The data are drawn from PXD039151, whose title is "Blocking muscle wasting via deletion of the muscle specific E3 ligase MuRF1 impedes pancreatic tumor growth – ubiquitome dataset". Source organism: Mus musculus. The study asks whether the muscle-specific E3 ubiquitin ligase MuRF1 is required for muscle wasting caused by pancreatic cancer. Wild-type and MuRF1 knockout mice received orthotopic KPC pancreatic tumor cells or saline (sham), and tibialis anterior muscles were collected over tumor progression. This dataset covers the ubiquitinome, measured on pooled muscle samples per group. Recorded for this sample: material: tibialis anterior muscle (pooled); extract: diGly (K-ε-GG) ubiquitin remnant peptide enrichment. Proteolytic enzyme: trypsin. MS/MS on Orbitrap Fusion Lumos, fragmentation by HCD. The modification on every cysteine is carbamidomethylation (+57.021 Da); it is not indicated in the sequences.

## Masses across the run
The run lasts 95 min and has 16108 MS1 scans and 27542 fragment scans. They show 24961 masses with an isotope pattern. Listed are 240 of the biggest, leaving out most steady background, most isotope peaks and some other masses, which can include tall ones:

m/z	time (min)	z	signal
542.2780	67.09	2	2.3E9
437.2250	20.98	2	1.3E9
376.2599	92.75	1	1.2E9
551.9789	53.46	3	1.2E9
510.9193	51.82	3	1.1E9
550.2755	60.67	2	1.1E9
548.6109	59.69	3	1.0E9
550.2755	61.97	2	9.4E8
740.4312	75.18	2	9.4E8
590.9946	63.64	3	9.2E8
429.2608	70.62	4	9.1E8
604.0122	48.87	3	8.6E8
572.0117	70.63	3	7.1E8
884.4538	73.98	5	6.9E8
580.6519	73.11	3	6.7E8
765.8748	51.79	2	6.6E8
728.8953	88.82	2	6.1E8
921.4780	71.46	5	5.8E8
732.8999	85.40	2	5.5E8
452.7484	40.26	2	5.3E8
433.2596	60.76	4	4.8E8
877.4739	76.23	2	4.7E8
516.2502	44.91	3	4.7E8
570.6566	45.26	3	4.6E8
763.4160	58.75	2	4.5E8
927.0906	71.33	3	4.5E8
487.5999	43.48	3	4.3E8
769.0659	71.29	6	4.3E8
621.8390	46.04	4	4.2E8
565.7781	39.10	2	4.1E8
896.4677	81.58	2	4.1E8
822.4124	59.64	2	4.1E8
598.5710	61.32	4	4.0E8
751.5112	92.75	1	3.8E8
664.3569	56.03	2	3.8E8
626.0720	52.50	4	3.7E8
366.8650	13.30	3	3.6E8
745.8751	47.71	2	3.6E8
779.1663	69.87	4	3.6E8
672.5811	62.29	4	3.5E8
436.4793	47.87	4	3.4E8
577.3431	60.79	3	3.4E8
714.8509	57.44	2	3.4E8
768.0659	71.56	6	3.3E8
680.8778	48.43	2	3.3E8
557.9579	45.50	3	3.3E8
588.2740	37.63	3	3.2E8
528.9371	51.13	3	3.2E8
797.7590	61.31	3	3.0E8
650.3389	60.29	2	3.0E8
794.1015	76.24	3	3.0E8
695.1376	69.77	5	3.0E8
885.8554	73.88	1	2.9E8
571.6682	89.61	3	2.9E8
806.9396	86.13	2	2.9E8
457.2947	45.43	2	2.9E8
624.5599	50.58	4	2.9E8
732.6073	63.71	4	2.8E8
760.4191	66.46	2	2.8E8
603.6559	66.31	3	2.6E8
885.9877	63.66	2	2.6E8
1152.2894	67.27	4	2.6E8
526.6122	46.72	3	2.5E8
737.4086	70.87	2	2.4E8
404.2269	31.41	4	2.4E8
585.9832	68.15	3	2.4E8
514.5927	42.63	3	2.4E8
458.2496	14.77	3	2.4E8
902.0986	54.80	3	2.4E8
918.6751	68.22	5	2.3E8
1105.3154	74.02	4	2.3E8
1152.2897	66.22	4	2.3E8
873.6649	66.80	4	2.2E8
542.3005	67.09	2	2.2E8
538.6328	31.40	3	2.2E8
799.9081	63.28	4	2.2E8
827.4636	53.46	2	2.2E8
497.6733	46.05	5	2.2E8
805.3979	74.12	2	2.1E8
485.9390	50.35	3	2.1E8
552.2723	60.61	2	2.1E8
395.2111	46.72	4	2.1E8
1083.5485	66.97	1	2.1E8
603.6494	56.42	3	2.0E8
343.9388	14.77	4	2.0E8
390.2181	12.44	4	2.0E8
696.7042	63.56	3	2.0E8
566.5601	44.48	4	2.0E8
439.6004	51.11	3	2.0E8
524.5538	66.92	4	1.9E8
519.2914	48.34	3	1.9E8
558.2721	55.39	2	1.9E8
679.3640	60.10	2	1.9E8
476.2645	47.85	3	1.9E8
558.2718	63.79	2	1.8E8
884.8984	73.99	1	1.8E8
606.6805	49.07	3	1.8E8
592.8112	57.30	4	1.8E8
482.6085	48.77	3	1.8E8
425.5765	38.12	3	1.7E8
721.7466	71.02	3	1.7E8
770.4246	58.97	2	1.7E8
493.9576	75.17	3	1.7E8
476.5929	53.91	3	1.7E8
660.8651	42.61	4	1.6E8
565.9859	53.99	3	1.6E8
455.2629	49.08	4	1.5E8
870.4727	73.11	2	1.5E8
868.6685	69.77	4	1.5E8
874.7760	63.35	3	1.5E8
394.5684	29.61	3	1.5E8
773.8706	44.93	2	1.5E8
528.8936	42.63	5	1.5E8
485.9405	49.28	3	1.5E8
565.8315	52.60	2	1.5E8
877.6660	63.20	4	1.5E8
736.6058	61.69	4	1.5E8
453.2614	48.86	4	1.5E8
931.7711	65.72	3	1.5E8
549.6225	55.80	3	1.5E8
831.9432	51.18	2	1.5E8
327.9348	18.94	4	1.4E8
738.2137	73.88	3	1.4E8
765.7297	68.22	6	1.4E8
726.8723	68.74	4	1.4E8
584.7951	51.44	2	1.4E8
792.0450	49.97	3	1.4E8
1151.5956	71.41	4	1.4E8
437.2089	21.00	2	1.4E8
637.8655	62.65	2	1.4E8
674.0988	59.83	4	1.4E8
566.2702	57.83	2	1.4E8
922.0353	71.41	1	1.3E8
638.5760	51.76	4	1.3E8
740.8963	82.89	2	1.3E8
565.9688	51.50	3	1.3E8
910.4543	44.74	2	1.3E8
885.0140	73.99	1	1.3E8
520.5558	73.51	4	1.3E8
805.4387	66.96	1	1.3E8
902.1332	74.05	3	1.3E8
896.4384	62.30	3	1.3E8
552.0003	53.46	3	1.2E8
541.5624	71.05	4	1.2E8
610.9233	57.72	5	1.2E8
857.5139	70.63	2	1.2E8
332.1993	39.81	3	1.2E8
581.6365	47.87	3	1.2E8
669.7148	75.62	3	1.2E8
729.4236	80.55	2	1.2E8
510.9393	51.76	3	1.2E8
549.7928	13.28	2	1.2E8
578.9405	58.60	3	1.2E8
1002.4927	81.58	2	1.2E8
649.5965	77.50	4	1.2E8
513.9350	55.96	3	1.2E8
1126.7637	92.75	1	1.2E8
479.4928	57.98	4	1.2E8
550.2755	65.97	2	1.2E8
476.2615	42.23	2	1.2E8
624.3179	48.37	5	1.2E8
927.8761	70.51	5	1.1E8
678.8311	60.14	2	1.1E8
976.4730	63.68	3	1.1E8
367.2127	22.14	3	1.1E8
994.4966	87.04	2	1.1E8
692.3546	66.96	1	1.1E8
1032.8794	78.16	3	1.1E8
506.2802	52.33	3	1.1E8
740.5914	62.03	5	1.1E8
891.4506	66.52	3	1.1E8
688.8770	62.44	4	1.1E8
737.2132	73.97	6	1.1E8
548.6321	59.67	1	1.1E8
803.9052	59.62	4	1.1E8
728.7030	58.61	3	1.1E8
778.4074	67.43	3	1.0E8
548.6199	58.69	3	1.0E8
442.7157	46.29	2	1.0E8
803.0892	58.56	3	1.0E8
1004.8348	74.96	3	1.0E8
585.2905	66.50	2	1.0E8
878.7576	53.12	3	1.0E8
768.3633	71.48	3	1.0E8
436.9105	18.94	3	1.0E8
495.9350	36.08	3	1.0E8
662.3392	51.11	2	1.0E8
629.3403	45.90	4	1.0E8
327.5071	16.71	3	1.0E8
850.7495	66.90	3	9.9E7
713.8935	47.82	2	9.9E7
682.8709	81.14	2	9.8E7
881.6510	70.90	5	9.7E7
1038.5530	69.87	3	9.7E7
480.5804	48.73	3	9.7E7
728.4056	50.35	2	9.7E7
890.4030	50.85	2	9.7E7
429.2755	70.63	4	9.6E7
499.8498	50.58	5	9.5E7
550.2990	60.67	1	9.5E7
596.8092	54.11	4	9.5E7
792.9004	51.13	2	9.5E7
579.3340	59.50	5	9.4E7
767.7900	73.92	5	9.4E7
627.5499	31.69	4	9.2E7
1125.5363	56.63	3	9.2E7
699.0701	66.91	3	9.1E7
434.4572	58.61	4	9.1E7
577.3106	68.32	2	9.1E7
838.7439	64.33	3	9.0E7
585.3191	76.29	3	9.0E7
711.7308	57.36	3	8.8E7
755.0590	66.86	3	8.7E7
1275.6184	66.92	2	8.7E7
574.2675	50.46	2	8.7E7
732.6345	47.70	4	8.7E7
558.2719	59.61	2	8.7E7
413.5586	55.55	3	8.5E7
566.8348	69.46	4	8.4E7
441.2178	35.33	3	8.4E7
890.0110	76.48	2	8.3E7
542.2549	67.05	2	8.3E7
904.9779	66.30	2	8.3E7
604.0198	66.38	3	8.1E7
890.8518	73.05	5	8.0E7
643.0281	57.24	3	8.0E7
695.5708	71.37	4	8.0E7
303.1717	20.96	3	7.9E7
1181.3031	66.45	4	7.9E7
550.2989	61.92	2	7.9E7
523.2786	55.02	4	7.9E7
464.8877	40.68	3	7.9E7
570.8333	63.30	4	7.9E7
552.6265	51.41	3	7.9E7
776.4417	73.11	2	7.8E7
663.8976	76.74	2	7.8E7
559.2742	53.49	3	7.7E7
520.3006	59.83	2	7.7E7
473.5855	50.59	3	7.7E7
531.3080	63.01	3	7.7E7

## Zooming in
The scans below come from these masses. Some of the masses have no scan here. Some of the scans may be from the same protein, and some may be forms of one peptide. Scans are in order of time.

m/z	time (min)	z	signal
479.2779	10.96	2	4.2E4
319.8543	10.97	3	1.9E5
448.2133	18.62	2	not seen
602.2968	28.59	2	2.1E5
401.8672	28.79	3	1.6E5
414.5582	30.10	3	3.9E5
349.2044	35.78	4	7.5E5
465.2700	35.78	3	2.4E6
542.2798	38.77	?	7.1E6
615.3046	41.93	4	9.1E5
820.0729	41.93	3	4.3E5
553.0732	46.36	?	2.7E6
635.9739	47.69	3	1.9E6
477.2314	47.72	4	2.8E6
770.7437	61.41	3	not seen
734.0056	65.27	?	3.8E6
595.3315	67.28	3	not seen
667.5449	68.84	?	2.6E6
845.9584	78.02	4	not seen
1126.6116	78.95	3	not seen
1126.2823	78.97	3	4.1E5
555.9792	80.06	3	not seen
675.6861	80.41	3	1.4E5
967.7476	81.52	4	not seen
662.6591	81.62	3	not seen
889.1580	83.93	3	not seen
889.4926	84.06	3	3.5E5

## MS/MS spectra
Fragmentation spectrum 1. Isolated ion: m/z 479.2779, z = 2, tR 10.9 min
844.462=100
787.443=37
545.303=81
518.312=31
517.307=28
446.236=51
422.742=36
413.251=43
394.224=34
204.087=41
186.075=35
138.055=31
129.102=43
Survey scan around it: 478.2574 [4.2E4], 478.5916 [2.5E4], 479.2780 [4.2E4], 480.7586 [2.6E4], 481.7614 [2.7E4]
Peak annotations:
844.462 → y7
545.303 → y5
446.236 → y4
129.102 → y1-H2O
413.251 → b3
787.443 → y6
394.224 → y6++
Best hit: IGK[GG]VGNQK
Confidence in the match: highly likely, 90%

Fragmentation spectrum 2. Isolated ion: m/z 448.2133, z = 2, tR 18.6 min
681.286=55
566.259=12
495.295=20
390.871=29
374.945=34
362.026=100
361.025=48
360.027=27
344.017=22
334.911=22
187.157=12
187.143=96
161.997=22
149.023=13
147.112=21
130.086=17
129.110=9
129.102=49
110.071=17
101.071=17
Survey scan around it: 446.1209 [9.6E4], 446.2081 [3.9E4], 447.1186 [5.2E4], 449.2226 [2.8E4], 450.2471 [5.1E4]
Peak annotations: no assignments
Best hit: not identified

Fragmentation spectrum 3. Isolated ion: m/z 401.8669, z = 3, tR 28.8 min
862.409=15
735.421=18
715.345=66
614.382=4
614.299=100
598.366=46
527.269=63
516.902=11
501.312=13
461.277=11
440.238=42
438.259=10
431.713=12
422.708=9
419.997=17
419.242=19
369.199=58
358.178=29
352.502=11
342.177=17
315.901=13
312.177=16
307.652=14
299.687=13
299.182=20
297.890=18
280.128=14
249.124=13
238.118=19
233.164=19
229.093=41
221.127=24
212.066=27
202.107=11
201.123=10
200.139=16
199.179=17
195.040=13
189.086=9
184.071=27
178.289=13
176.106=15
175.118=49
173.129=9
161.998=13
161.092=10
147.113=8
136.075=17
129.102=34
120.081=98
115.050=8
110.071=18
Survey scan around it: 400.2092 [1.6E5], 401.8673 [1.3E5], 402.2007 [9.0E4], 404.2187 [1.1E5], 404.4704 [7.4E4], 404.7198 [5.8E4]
Peak annotations:
614.299 → y6
120.081 → immonium F
715.345 → y7
527.269 → y5
369.199 → y3
175.118 → y1
440.238 → y4
229.093 → b2
358.178 → y7++
212.066 → b2-NH3
221.127 → int. FT-CO
110.071 → immonium H
342.177 → b3
312.177 → y2
862.409 → y8
307.652 → y6++
249.124 → int. FT
431.713 → y8++
161.092 → int. TS-CO
189.086 → int. TS
422.708 → y8-H2O++
Best hit: NNLFTSSAGHR
Confidence in the match: almost certain, 99%

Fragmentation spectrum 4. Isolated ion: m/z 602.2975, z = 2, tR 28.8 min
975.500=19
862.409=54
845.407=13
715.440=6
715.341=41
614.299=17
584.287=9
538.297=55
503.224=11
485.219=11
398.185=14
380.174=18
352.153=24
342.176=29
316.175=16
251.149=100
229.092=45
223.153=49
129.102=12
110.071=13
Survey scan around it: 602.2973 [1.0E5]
Same neutral mass as scan 3, at another charge and at about the same time. Shared peaks include that scan's b2, b3, y6, y7 and y8.
Peak annotations:
862.409 → y8
229.092 → b2
715.341 → y7
342.176 → b3
975.500 → y9
614.299 → y6
110.071 → immonium H
Best hit: NNLFTSSAGHR
Confidence in the match: highly likely, 90%

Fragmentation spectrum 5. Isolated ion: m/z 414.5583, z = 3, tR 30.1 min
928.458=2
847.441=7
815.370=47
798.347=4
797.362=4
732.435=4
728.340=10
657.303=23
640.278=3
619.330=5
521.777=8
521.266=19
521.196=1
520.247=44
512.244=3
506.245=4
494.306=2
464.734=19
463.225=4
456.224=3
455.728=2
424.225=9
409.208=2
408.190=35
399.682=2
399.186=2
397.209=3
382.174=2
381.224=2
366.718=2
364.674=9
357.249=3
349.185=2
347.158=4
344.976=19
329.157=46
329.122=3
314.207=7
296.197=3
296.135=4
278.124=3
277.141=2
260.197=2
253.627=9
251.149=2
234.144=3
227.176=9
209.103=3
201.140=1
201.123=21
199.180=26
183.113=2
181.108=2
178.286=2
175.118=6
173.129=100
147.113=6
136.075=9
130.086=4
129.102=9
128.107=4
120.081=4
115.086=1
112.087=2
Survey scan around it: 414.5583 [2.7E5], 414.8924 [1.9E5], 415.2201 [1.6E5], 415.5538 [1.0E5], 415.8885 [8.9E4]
Peak annotations:
173.129 → a2
815.370 → y8
329.157 → y6++
520.247 → y5
408.190 → y8++
199.180 → int. IL-CO
657.303 → y6
201.123 → b2
464.734 → y9++
728.340 → y7
227.176 → int. IL
364.674 → y7++
314.207 → b3
175.118 → y1
463.225 → y4
798.347 → y8-NH3
296.135 → int. SAH
797.362 → y8-H2O
296.197 → b3-H2O
456.224 → y9-NH3++
278.124 → int. SAH-H2O
209.103 → int. AH
640.278 → y6-NH3
928.458 → y9
455.728 → y9-H2O++
349.185 → y3
181.108 → int. AH-CO
112.087 → immonium R-NH3
183.113 → b2-H2O
399.682 → y8-NH3++
399.186 → y8-H2O++
Best hit: SILISAHGNSSR
Confidence in the match: almost certain, 99%
Looks chimeric with: HRPDLIDYSK (3+), giving y1 147.113, y2 234.144, y3 397.209, b4 506.245, b5 619.330, b7 847.441

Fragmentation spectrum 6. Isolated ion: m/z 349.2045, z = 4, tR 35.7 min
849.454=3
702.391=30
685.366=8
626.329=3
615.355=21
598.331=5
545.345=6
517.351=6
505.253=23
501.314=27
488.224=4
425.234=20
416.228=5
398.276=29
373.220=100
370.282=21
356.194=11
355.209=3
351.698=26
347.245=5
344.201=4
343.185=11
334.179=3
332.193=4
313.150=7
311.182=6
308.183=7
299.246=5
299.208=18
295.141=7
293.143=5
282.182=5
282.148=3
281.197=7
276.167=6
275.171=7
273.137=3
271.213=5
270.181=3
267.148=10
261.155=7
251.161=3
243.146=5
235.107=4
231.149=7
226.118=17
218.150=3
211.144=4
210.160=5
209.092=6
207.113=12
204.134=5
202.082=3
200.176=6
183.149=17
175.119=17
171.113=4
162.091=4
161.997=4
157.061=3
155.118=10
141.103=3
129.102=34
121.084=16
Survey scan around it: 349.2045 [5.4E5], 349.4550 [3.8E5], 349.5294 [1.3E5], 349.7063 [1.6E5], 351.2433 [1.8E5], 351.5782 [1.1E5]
Peak annotations:
373.220 → y3
702.391 → y6
398.276 → b4
501.314 → y4
351.698 → y6++
370.282 → a4
615.355 → y5
425.234 → y7++
299.208 → b3
175.119 → y1
207.113 → int. FS-CO
356.194 → y3-NH3
343.185 → y6-NH3++
685.366 → y6-NH3
281.197 → b3-H2O
308.183 → y5++
200.176 → a2
276.167 → y2
545.345 → b5
517.351 → a5
282.182 → b3-NH3
271.213 → a3
598.331 → y5-NH3
243.146 → int. NK
416.228 → y7-H2O++
210.160 → b2-H2O
235.107 → int. FS
171.113 → int. VA
211.144 → b2-NH3
202.082 → int. SN
355.209 → y3-H2O
251.161 → y4++
270.181 → int. VAV
849.454 → y7
141.103 → b3-H2O++
Best hit: KVAVFFSNKPTR
Confidence in the match: almost certain, 99%

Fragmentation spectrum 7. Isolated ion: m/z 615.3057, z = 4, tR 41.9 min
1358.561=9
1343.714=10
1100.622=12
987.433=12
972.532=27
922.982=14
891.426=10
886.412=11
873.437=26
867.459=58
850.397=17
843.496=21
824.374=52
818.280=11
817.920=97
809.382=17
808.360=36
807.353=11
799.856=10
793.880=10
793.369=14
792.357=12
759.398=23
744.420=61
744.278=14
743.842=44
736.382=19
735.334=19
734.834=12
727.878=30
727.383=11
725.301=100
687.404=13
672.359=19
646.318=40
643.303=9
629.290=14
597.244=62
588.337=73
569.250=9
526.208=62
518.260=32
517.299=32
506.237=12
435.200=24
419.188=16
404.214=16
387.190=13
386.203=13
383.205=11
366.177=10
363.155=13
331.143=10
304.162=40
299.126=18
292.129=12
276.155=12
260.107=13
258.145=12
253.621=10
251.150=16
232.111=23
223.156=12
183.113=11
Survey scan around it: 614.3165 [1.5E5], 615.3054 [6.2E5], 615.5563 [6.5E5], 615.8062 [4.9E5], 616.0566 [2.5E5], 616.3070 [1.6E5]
Peak annotations:
725.301 → b6
817.920 → y14++
588.337 → y5
526.208 → b4
597.244 → b5
744.420 → y7
867.459 → y15++
824.374 → b7
743.842 → b12++
808.360 → b13++
517.299 → y4
727.878 → y13-NH3++
972.532 → y9
843.496 → y8
672.359 → y12++
736.382 → y13++
735.334 → b12-NH3++
299.126 → b5++
251.150 → b2
404.214 → y3
922.982 → y16-NH3++
387.190 → y3-NH3
363.155 → b6++
687.404 → y6
386.203 → y3-H2O
987.433 → b8
258.145 → y2-H2O
223.156 → a2
1100.622 → y10
276.155 → y2
734.834 → b12-H2O++
292.129 → int. YQ
727.383 → y13-H2O++
886.412 → b15++
807.353 → b7-NH3
799.856 → b13-NH3++
1343.714 → y12
366.177 → b3
569.250 → a5
1358.561 → b11
Best hit: HIDCAQVYQNEKEVGVALQEK
Confidence in the match: almost certain, 99%

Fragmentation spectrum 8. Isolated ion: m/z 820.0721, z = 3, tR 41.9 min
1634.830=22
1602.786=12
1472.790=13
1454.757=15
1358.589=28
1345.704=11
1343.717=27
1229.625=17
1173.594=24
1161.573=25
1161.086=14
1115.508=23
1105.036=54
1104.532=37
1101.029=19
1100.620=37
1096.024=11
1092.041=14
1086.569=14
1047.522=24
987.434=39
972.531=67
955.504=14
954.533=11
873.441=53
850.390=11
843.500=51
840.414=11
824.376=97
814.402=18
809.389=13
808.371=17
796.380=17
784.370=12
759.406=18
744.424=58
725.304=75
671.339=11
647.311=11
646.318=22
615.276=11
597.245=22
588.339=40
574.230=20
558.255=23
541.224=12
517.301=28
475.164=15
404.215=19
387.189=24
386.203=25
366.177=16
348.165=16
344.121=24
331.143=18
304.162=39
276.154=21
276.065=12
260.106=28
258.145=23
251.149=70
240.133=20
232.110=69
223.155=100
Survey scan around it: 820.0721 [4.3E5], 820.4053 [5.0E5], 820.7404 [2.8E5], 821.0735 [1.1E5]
The same neutral mass as scan 7, at another charge and at about the same time. Recurring here: that scan's y3, y4, y5, y7, y8, y9, y10 and y12.
Peak annotations:
223.155 → a2
824.376 → b7
725.304 → b6
251.149 → b2
972.531 → y9
744.424 → y7
1105.036 → y19++ iso1
843.500 → y8
588.339 → y5
987.434 → b8
1100.620 → y10
1104.532 → y19++
1358.589 → b11
517.301 → y4
1343.717 → y12
386.203 → y3-H2O
387.189 → y3-NH3
1115.508 → b9
558.255 → b9++
258.145 → y2-H2O
597.245 → b5
1634.830 → y14
276.154 → y2
404.215 → y3
814.402 → precursor-NH3+++
808.371 → b13++
796.380 → a7
366.177 → b3
348.165 → b3-H2O
1454.757 → y13-NH3
475.164 → int. DCAQ
1092.041 → b19++
1161.086 → y20++
955.504 → y9-NH3
276.065 → int. DC
615.276 → b10++
1096.024 → y19-NH3++
954.533 → y9-H2O
Best hit: HIDCAQVYQNEKEVGVALQEK
Confidence in the match: almost certain, 99%

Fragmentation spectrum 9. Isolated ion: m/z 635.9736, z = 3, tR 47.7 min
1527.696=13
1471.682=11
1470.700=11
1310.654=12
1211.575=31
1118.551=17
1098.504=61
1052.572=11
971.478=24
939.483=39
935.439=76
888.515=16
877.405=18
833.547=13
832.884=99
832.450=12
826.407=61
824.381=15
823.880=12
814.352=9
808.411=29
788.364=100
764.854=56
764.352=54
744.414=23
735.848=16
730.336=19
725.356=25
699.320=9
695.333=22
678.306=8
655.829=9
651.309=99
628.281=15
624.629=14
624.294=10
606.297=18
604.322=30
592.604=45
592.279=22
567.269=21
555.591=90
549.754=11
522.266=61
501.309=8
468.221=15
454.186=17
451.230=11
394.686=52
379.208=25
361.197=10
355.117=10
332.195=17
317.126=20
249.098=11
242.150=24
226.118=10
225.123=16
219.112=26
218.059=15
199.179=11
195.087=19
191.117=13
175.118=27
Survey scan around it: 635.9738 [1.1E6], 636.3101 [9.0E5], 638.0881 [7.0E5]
Peak annotations:
788.364 → y6
832.884 → y13++
651.309 → y5
555.591 → y13+++
935.439 → y7
522.266 → y4
1098.504 → y8
764.854 → y12++ iso1
764.352 → y12++
394.686 → y6++
1211.575 → y9
808.411 → b7
175.118 → y1
379.208 → b3
242.150 → b2
971.478 → b8
695.333 → b6
317.126 → int. GCV
195.087 → int. HG
606.297 → y9++
454.186 → int. HGCV
1118.551 → b9
225.123 → b2-NH3
735.848 → y11++
824.381 → y13-NH3++
468.221 → y7++
218.059 → int. GC
1527.696 → y12
1310.654 → y10
823.880 → y13-H2O++
549.754 → y8++
451.230 → y3
1470.700 → y11
355.117 → int. HGC
226.118 → y3++
361.197 → b3-H2O
655.829 → y10++
678.306 → b6-NH3
Best hit: LQHGCVLYFHEAFER
Confidence in the match: almost certain, 99%
Looks chimeric with: AFIITGQTYTR (2+), giving b2 219.112, b3 332.195, y6 725.356, y7 826.407, b8 832.450, y8 939.483, y9 1052.572

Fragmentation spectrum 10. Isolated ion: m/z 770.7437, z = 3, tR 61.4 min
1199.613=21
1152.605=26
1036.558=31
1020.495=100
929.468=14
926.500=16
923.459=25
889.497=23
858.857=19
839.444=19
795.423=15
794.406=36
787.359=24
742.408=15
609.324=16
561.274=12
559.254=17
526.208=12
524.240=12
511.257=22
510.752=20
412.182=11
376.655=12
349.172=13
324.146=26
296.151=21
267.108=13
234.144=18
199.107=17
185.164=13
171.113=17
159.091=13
Peak annotations: no assignments
Best hit: no reliable match

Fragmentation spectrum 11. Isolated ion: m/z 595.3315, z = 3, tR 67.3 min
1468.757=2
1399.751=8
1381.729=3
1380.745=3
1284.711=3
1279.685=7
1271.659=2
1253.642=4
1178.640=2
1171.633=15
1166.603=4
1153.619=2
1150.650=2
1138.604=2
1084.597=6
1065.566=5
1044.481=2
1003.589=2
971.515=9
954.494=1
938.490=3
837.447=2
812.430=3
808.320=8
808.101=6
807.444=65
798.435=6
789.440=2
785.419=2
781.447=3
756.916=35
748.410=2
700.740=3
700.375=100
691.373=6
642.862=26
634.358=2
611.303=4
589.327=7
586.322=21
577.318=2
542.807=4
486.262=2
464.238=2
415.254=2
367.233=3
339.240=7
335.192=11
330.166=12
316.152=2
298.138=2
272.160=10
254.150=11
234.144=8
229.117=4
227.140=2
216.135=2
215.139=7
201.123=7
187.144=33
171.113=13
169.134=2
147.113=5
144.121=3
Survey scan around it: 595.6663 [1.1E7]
Peak annotations:
756.916 → y14++
187.144 → int. LT-CO
642.862 → y12++
171.113 → int. VA
335.192 → y3
254.150 → b3-H2O
272.160 → b3
234.144 → y2
1399.751 → y13
589.327 → precursor-H2O+++
201.123 → int. SI
215.139 → int. LT
691.373 → y13-H2O++
1084.597 → y10
147.113 → y1
1166.603 → b11
229.117 → int. LD
542.807 → y10++
1381.729 → y13-H2O
1284.711 → y12
367.233 → b4-H2O
316.152 → int. LDS
216.135 → y2-H2O
1138.604 → a11
298.138 → int. LDS-H2O
Best hit: SALLDSIQN[Ammonia-loss]LQVALTSK
Confidence in the match: less likely, 30%
Could also be: SALLDSIQ[Ammonia-loss]NLQVALTSK - less likely, 20%; SALLDSIQNLQ[Ammonia-loss]VALTSK - less likely, 20%

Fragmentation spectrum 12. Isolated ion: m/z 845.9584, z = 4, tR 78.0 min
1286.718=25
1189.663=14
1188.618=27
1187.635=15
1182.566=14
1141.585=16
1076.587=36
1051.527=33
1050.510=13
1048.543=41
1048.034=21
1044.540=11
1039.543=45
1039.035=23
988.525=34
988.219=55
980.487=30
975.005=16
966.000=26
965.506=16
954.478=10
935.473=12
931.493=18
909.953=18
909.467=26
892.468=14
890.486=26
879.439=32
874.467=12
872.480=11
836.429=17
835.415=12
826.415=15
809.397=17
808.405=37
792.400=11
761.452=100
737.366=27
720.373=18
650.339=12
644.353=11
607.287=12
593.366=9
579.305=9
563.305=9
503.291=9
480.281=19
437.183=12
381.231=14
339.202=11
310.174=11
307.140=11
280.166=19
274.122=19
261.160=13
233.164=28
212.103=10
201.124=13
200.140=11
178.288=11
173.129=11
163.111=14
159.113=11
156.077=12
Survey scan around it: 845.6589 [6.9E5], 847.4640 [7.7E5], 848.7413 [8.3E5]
Peak annotations:
761.452 → y7
1039.543 → b18-NH3++
1048.543 → b18++ iso1
1076.587 → y10
233.164 → a2
966.000 → b17-NH3++
890.486 → y8
1286.718 → y12
1039.035 → b18-H2O++
1048.034 → b18++
480.281 → y4
965.506 → b17-H2O++
1187.635 → b21-H2O++
381.231 → y7++
1189.663 → y11
261.160 → b2
874.467 → b15++
310.174 → y2
872.480 → y8-H2O
339.202 → int. PALG
593.366 → y5
Best hit: IFQW[Trp->Kynurenin]QNIHLAGGLHQLSFPLSVEPALGIYK
Confidence in the match: less likely, 30%

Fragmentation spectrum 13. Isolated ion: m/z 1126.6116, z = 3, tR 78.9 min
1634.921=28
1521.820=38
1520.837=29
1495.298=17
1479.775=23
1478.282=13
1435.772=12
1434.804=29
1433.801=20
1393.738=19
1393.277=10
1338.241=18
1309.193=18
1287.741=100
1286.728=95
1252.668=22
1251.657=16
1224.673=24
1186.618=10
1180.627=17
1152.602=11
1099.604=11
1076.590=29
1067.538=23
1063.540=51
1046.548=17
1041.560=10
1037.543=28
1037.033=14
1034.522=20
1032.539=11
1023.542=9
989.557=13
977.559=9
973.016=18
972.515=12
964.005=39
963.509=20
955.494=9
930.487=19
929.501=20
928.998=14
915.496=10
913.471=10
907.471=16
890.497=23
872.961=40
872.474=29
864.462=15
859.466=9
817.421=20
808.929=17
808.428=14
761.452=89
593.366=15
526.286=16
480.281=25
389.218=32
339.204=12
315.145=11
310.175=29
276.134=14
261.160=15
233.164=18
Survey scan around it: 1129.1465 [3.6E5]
Peak annotations:
1287.741 → y12 iso1
1286.728 → y12
761.452 → y7
872.961 → b15++
964.005 → b17-H2O++
389.218 → b3
1520.837 → y14
310.175 → y2
1076.590 → y10
872.474 → y8-H2O
1434.804 → y13 iso1
1037.543 → b18-H2O++
480.281 → y4
1224.673 → y23++
890.497 → y8
1067.538 → b8
1252.668 → b10 iso1
929.501 → b16++
1433.801 → y13
930.487 → b7
1393.738 → y26-NH3++
233.164 → a2
973.016 → b17++
1309.193 → b23++
1338.241 → y25++
1046.548 → b18++
808.929 → b14++ iso1
1180.627 → b9
1495.298 → y27++
526.286 → int. PLSVE
1251.657 → b10
593.366 → y5
261.160 → b2
276.134 → int. FQ
808.428 → b14++
989.557 → y9
1478.282 → b27++
339.204 → int. PALG
315.145 → int. QW
1099.604 → y21++
1186.618 → b21-NH3++
1393.277 → y26-H2O++
913.471 → b7-NH3
Best hit: IFQWQNIHLAGGLHQ[Deamidated]LSFPLSVEPALGIYK
Confidence in the match: more likely than not, 65%

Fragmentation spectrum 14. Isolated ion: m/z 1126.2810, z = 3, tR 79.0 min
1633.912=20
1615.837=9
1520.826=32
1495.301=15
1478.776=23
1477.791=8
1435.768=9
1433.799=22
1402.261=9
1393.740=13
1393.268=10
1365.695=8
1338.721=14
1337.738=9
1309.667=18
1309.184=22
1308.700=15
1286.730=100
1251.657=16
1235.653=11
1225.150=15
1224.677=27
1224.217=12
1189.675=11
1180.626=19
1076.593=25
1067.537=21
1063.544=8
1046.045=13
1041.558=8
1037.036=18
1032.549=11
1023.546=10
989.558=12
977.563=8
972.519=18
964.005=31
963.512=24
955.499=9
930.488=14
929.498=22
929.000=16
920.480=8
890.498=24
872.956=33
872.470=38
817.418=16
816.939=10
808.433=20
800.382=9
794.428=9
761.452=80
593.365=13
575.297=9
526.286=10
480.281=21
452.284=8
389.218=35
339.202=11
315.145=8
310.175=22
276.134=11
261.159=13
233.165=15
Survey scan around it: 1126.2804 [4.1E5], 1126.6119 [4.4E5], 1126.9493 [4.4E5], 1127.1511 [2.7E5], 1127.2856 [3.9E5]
Peak annotations:
1286.730 → y12
761.452 → y7
872.470 → b15++
389.218 → b3
1520.826 → y14
964.005 → b17-NH3++
1076.593 → y10
963.512 → b17-H2O++
890.498 → y8
1478.776 → b13
310.175 → y2
929.498 → b16++ iso1
1433.799 → y13
480.281 → y4
1067.537 → b8
808.433 → b14++
1633.912 → y15
1180.626 → b9
1037.036 → b18-H2O++
972.519 → b17++
929.000 → b16++
1251.657 → b10
233.165 → a2
1308.700 → b11
930.488 → b7
593.365 → y5
1046.045 → b18++
261.159 → b2
989.558 → y9
339.202 → int. PALG
276.134 → int. FQ
1189.675 → y11
1235.653 → b22-NH3++
526.286 → int. PLSVE
1393.268 → y26-NH3++
575.297 → b4
1337.738 → y25++
1615.837 → b14
800.382 → b6-NH3
1365.695 → b12
315.145 → int. QW
452.284 → int. PALGI
1477.791 → b27++
920.480 → b16-NH3++
Best hit: IFQWQNIHLAGGLHQLSFPLSVEPALGIYK
Confidence in the match: almost certain, 99%

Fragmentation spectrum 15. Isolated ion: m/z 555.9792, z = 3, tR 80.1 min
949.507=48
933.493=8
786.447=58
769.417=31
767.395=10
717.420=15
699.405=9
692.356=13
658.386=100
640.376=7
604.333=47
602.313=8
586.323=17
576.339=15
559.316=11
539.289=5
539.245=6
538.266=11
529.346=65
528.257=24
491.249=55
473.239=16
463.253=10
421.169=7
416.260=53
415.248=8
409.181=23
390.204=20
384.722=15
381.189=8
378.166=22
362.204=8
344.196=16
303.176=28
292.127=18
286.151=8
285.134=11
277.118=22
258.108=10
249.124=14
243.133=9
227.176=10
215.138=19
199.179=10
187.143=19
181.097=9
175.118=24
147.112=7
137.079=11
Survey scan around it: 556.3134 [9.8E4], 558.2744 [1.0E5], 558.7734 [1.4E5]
Peak annotations:
658.386 → y5
529.346 → y4
786.447 → y6
491.249 → b4
416.260 → y3
949.507 → y7
604.333 → b5
769.417 → y6-NH3
303.176 → y2
175.118 → y1
378.166 → int. TFE
277.118 → int. FE
390.204 → int. FEL
187.143 → a2
215.138 → b2
292.127 → int. YQ
586.323 → b5-H2O
344.196 → b3-H2O
473.239 → b4-H2O
717.420 → b6
384.722 → y6-H2O++
576.339 → a5
249.124 → int. TF
199.179 → int. LI-CO
463.253 → a4
258.108 → int. QE
227.176 → int. LI
243.133 → int. EL
699.405 → b6-H2O
286.151 → y2-NH3
362.204 → b3
640.376 → y5-H2O
421.169 → int. YQE
Best hit: ITFELIYQELLQR
Confidence in the match: almost certain, 99%

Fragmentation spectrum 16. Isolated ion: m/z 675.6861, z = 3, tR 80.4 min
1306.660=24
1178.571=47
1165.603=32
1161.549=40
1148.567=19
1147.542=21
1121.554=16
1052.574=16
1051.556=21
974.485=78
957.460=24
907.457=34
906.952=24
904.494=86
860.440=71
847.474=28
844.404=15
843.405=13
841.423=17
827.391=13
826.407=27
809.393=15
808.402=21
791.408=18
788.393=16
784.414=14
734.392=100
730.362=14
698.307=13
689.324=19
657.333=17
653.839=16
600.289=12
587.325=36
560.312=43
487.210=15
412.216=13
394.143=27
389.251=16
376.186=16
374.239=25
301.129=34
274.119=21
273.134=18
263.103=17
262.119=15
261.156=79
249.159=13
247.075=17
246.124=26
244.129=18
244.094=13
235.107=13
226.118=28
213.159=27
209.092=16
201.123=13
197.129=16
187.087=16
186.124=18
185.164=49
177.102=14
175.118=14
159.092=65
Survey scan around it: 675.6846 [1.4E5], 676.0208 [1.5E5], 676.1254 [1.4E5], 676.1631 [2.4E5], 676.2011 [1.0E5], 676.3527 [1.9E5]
Peak annotations:
734.392 → b6
904.494 → b8
261.156 → y2
974.485 → y7
860.440 → y6
159.092 → immonium W
185.164 → int. IV-CO
1178.571 → y9
560.312 → y4
1161.549 → y9-NH3
587.325 → b5
301.129 → int. NW
1165.603 → b10
847.474 → b7
394.143 → int. MDF
826.407 → b13++
213.159 → int. IV
374.239 → y3
957.460 → y7-NH3
1051.556 → b9
1148.567 → b10-NH3
244.129 → y2-NH3
273.134 → int. NW-CO
657.333 → y5-NH3
247.075 → int. MD
263.103 → int. DF
376.186 → int. DFL
1121.554 → y8
487.210 → int. WNW
262.119 → int. FN
843.405 → y6-NH3
235.107 → int. DF-CO
600.289 → int. WNWI
Best hit: KIVMDFLGFNWNWINK
Confidence in the match: almost certain, 99%

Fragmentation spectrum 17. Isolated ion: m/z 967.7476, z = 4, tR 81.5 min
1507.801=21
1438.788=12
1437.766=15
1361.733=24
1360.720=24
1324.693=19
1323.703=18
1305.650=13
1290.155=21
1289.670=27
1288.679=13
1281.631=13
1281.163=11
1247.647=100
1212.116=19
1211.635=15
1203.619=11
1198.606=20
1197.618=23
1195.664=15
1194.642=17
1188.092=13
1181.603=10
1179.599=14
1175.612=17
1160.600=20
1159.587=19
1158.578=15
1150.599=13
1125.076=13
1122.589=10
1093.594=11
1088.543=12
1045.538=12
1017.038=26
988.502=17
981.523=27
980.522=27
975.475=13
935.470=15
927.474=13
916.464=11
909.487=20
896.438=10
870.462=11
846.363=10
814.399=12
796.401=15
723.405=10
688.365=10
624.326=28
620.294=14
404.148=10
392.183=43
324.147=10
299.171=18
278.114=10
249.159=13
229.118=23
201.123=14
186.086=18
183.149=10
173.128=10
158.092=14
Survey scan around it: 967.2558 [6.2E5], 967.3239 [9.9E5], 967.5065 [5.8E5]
Peak annotations:
1247.647 → y12
392.183 → b3
624.326 → y12++
1361.733 → y13 iso1
1360.720 → y13
229.118 → b2
1507.801 → y14
988.502 → y19-NH3++
1211.635 → y23++
201.123 → a2
620.294 → b5
1150.599 → y11
1045.538 → b17++
1122.589 → b9
896.438 → b7
Best hit: LDYLDLYLIHWPQGFQSGNVFLPTDDKGSILSSK as its M+1 isotope
Confidence in the match: less likely, 35%
Could also be: LDYLDLYLIHWPKGFQSGN[Deamidated]VFLPTDDKGSILSSK - less likely, 25%; LDYLDLYLIHWPKGFQSGNVFLPTDDKGSILSSK as its M+1 isotope - less likely, 15%; LDYLDLYLIHWPKGFQ[Deamidated]SGNVFLPTDDKGSILSSK - less likely, 5%

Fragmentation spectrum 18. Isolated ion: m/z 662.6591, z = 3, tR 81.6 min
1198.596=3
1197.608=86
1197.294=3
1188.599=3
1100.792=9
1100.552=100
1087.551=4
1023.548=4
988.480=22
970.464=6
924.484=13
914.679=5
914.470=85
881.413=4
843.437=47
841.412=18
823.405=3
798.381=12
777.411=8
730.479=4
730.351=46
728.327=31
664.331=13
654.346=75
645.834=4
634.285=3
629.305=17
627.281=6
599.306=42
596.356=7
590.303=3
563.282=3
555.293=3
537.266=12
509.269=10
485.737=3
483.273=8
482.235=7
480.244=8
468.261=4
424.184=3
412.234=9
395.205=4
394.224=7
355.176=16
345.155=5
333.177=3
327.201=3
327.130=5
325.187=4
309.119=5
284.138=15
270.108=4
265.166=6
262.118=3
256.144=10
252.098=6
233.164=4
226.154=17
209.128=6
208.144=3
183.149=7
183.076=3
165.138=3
Peak annotations: no assignments
Best hit: not identified

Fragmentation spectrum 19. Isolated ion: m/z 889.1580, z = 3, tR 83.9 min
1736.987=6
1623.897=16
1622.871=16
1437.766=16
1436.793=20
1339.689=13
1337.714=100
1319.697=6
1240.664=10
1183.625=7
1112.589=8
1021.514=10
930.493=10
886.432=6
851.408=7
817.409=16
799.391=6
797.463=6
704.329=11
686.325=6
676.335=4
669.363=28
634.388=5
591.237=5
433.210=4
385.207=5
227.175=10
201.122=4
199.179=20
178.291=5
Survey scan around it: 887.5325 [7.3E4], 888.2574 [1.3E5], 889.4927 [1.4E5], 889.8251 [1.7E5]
Peak annotations:
1337.714 → y12
669.363 → y12++
199.179 → a2
1436.793 → y13
817.409 → b8
1622.871 → y15
930.493 → b9
1240.664 → y11
227.175 → b2
1112.589 → b11-H2O
1183.625 → y10
1319.697 → y12-H2O
799.391 → b8-H2O
797.463 → y7
385.207 → int. GDVL
634.388 → y6
201.122 → int. IS
433.210 → int. LDGF
Best hit: ILDGFGDVLISVVPGSGK[GG]YFGLGLK
Confidence in the match: highly likely, 90%

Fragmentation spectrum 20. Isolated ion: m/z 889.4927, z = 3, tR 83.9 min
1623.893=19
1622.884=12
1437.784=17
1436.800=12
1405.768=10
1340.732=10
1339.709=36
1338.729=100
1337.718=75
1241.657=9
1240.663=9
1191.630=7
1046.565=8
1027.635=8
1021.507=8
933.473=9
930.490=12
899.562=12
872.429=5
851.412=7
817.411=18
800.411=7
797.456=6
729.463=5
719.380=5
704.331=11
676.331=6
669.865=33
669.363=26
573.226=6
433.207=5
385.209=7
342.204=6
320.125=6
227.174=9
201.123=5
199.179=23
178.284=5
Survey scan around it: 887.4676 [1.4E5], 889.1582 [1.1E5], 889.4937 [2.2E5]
Peak annotations:
1338.729 → y12 iso1
1337.718 → y12
669.865 → y12++ iso1
669.363 → y12++
199.179 → a2
1623.893 → y15 iso1
817.411 → b8
930.490 → b9
1436.800 → y13
1622.884 → y15
704.331 → int. PGSGK[GG]Y
227.174 → b2
1241.657 → y11 iso1
1240.663 → y11
385.209 → int. GDVL
320.125 → int. DGF
342.204 → b3
797.456 → y7
433.207 → int. LDGF
Best hit: ILDGFGDVLISVVPGSGK[GG]YFGLGLK as its M+1 isotope
Confidence in the match: highly likely, 85%
Could also be: ILDGFGDVLISVVPGSGKYFGLGLK[GG] as its M+1 isotope - less likely, 5%

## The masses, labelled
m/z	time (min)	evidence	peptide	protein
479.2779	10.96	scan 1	IGK[GG]VGNQK	Psmd7
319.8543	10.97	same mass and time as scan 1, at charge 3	IGK[GG]VGNQK	Psmd7
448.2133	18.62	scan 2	no label	-
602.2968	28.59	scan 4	NNLFTSSAGHR	Col6a3
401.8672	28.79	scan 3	NNLFTSSAGHR	Col6a3
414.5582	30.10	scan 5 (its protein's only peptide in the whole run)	SILISAHGNSSR	Bpgm (rests on one peptide)
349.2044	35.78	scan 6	KVAVFFSNKPTR	Col6a3
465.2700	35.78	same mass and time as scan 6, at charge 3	KVAVFFSNKPTR	Col6a3
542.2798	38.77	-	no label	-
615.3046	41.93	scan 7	HIDCAQVYQNEKEVGVALQEK	Akr1b1
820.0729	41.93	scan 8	HIDCAQVYQNEKEVGVALQEK	Akr1b1
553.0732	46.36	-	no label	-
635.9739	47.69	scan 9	LQHGCVLYFHEAFER	Speg
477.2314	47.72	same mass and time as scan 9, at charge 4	LQHGCVLYFHEAFER	Speg
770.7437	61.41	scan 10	no label	-
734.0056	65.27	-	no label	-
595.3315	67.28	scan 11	SALLDSIQN[Ammonia-loss]LQVALTSK (only a guess)	Col6a3, if the peptide is right
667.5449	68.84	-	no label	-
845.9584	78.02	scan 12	IFQW[Trp->Kynurenin]QNIHLAGGLHQLSFPLSVEPALGIYK (only a guess)	Pzp, if the peptide is right
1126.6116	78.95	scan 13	IFQWQNIHLAGGLHQ[Deamidated]LSFPLSVEPALGIYK (uncertain)	Pzp, if the peptide is right
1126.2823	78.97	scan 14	IFQWQNIHLAGGLHQLSFPLSVEPALGIYK	Pzp
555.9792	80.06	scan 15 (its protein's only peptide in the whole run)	ITFELIYQELLQR	Itih4 (rests on one peptide)
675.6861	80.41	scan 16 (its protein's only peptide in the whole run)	KIVMDFLGFNWNWINK	Hif1an (rests on one peptide)
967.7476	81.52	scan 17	LDYLDLYLIHWPQGFQSGNVFLPTDDKGSILSSK as its M+1 isotope (only a guess)	-
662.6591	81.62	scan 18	no label	-
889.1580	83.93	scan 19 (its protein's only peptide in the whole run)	ILDGFGDVLISVVPGSGK[GG]YFGLGLK	Gbp7 (rests on one peptide)
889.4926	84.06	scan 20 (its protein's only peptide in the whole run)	ILDGFGDVLISVVPGSGK[GG]YFGLGLK as its M+1 isotope (site uncertain)	Gbp7 (rests on one peptide)

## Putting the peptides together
- Scans 3, 4 and 6: 2 peptides of Collagen alpha-3(VI) chain (Col6a3, E9PWQ3). These scans cover residues 533-543 and 2507-2518 of its 3284 residues. Scan 11 may belong here too.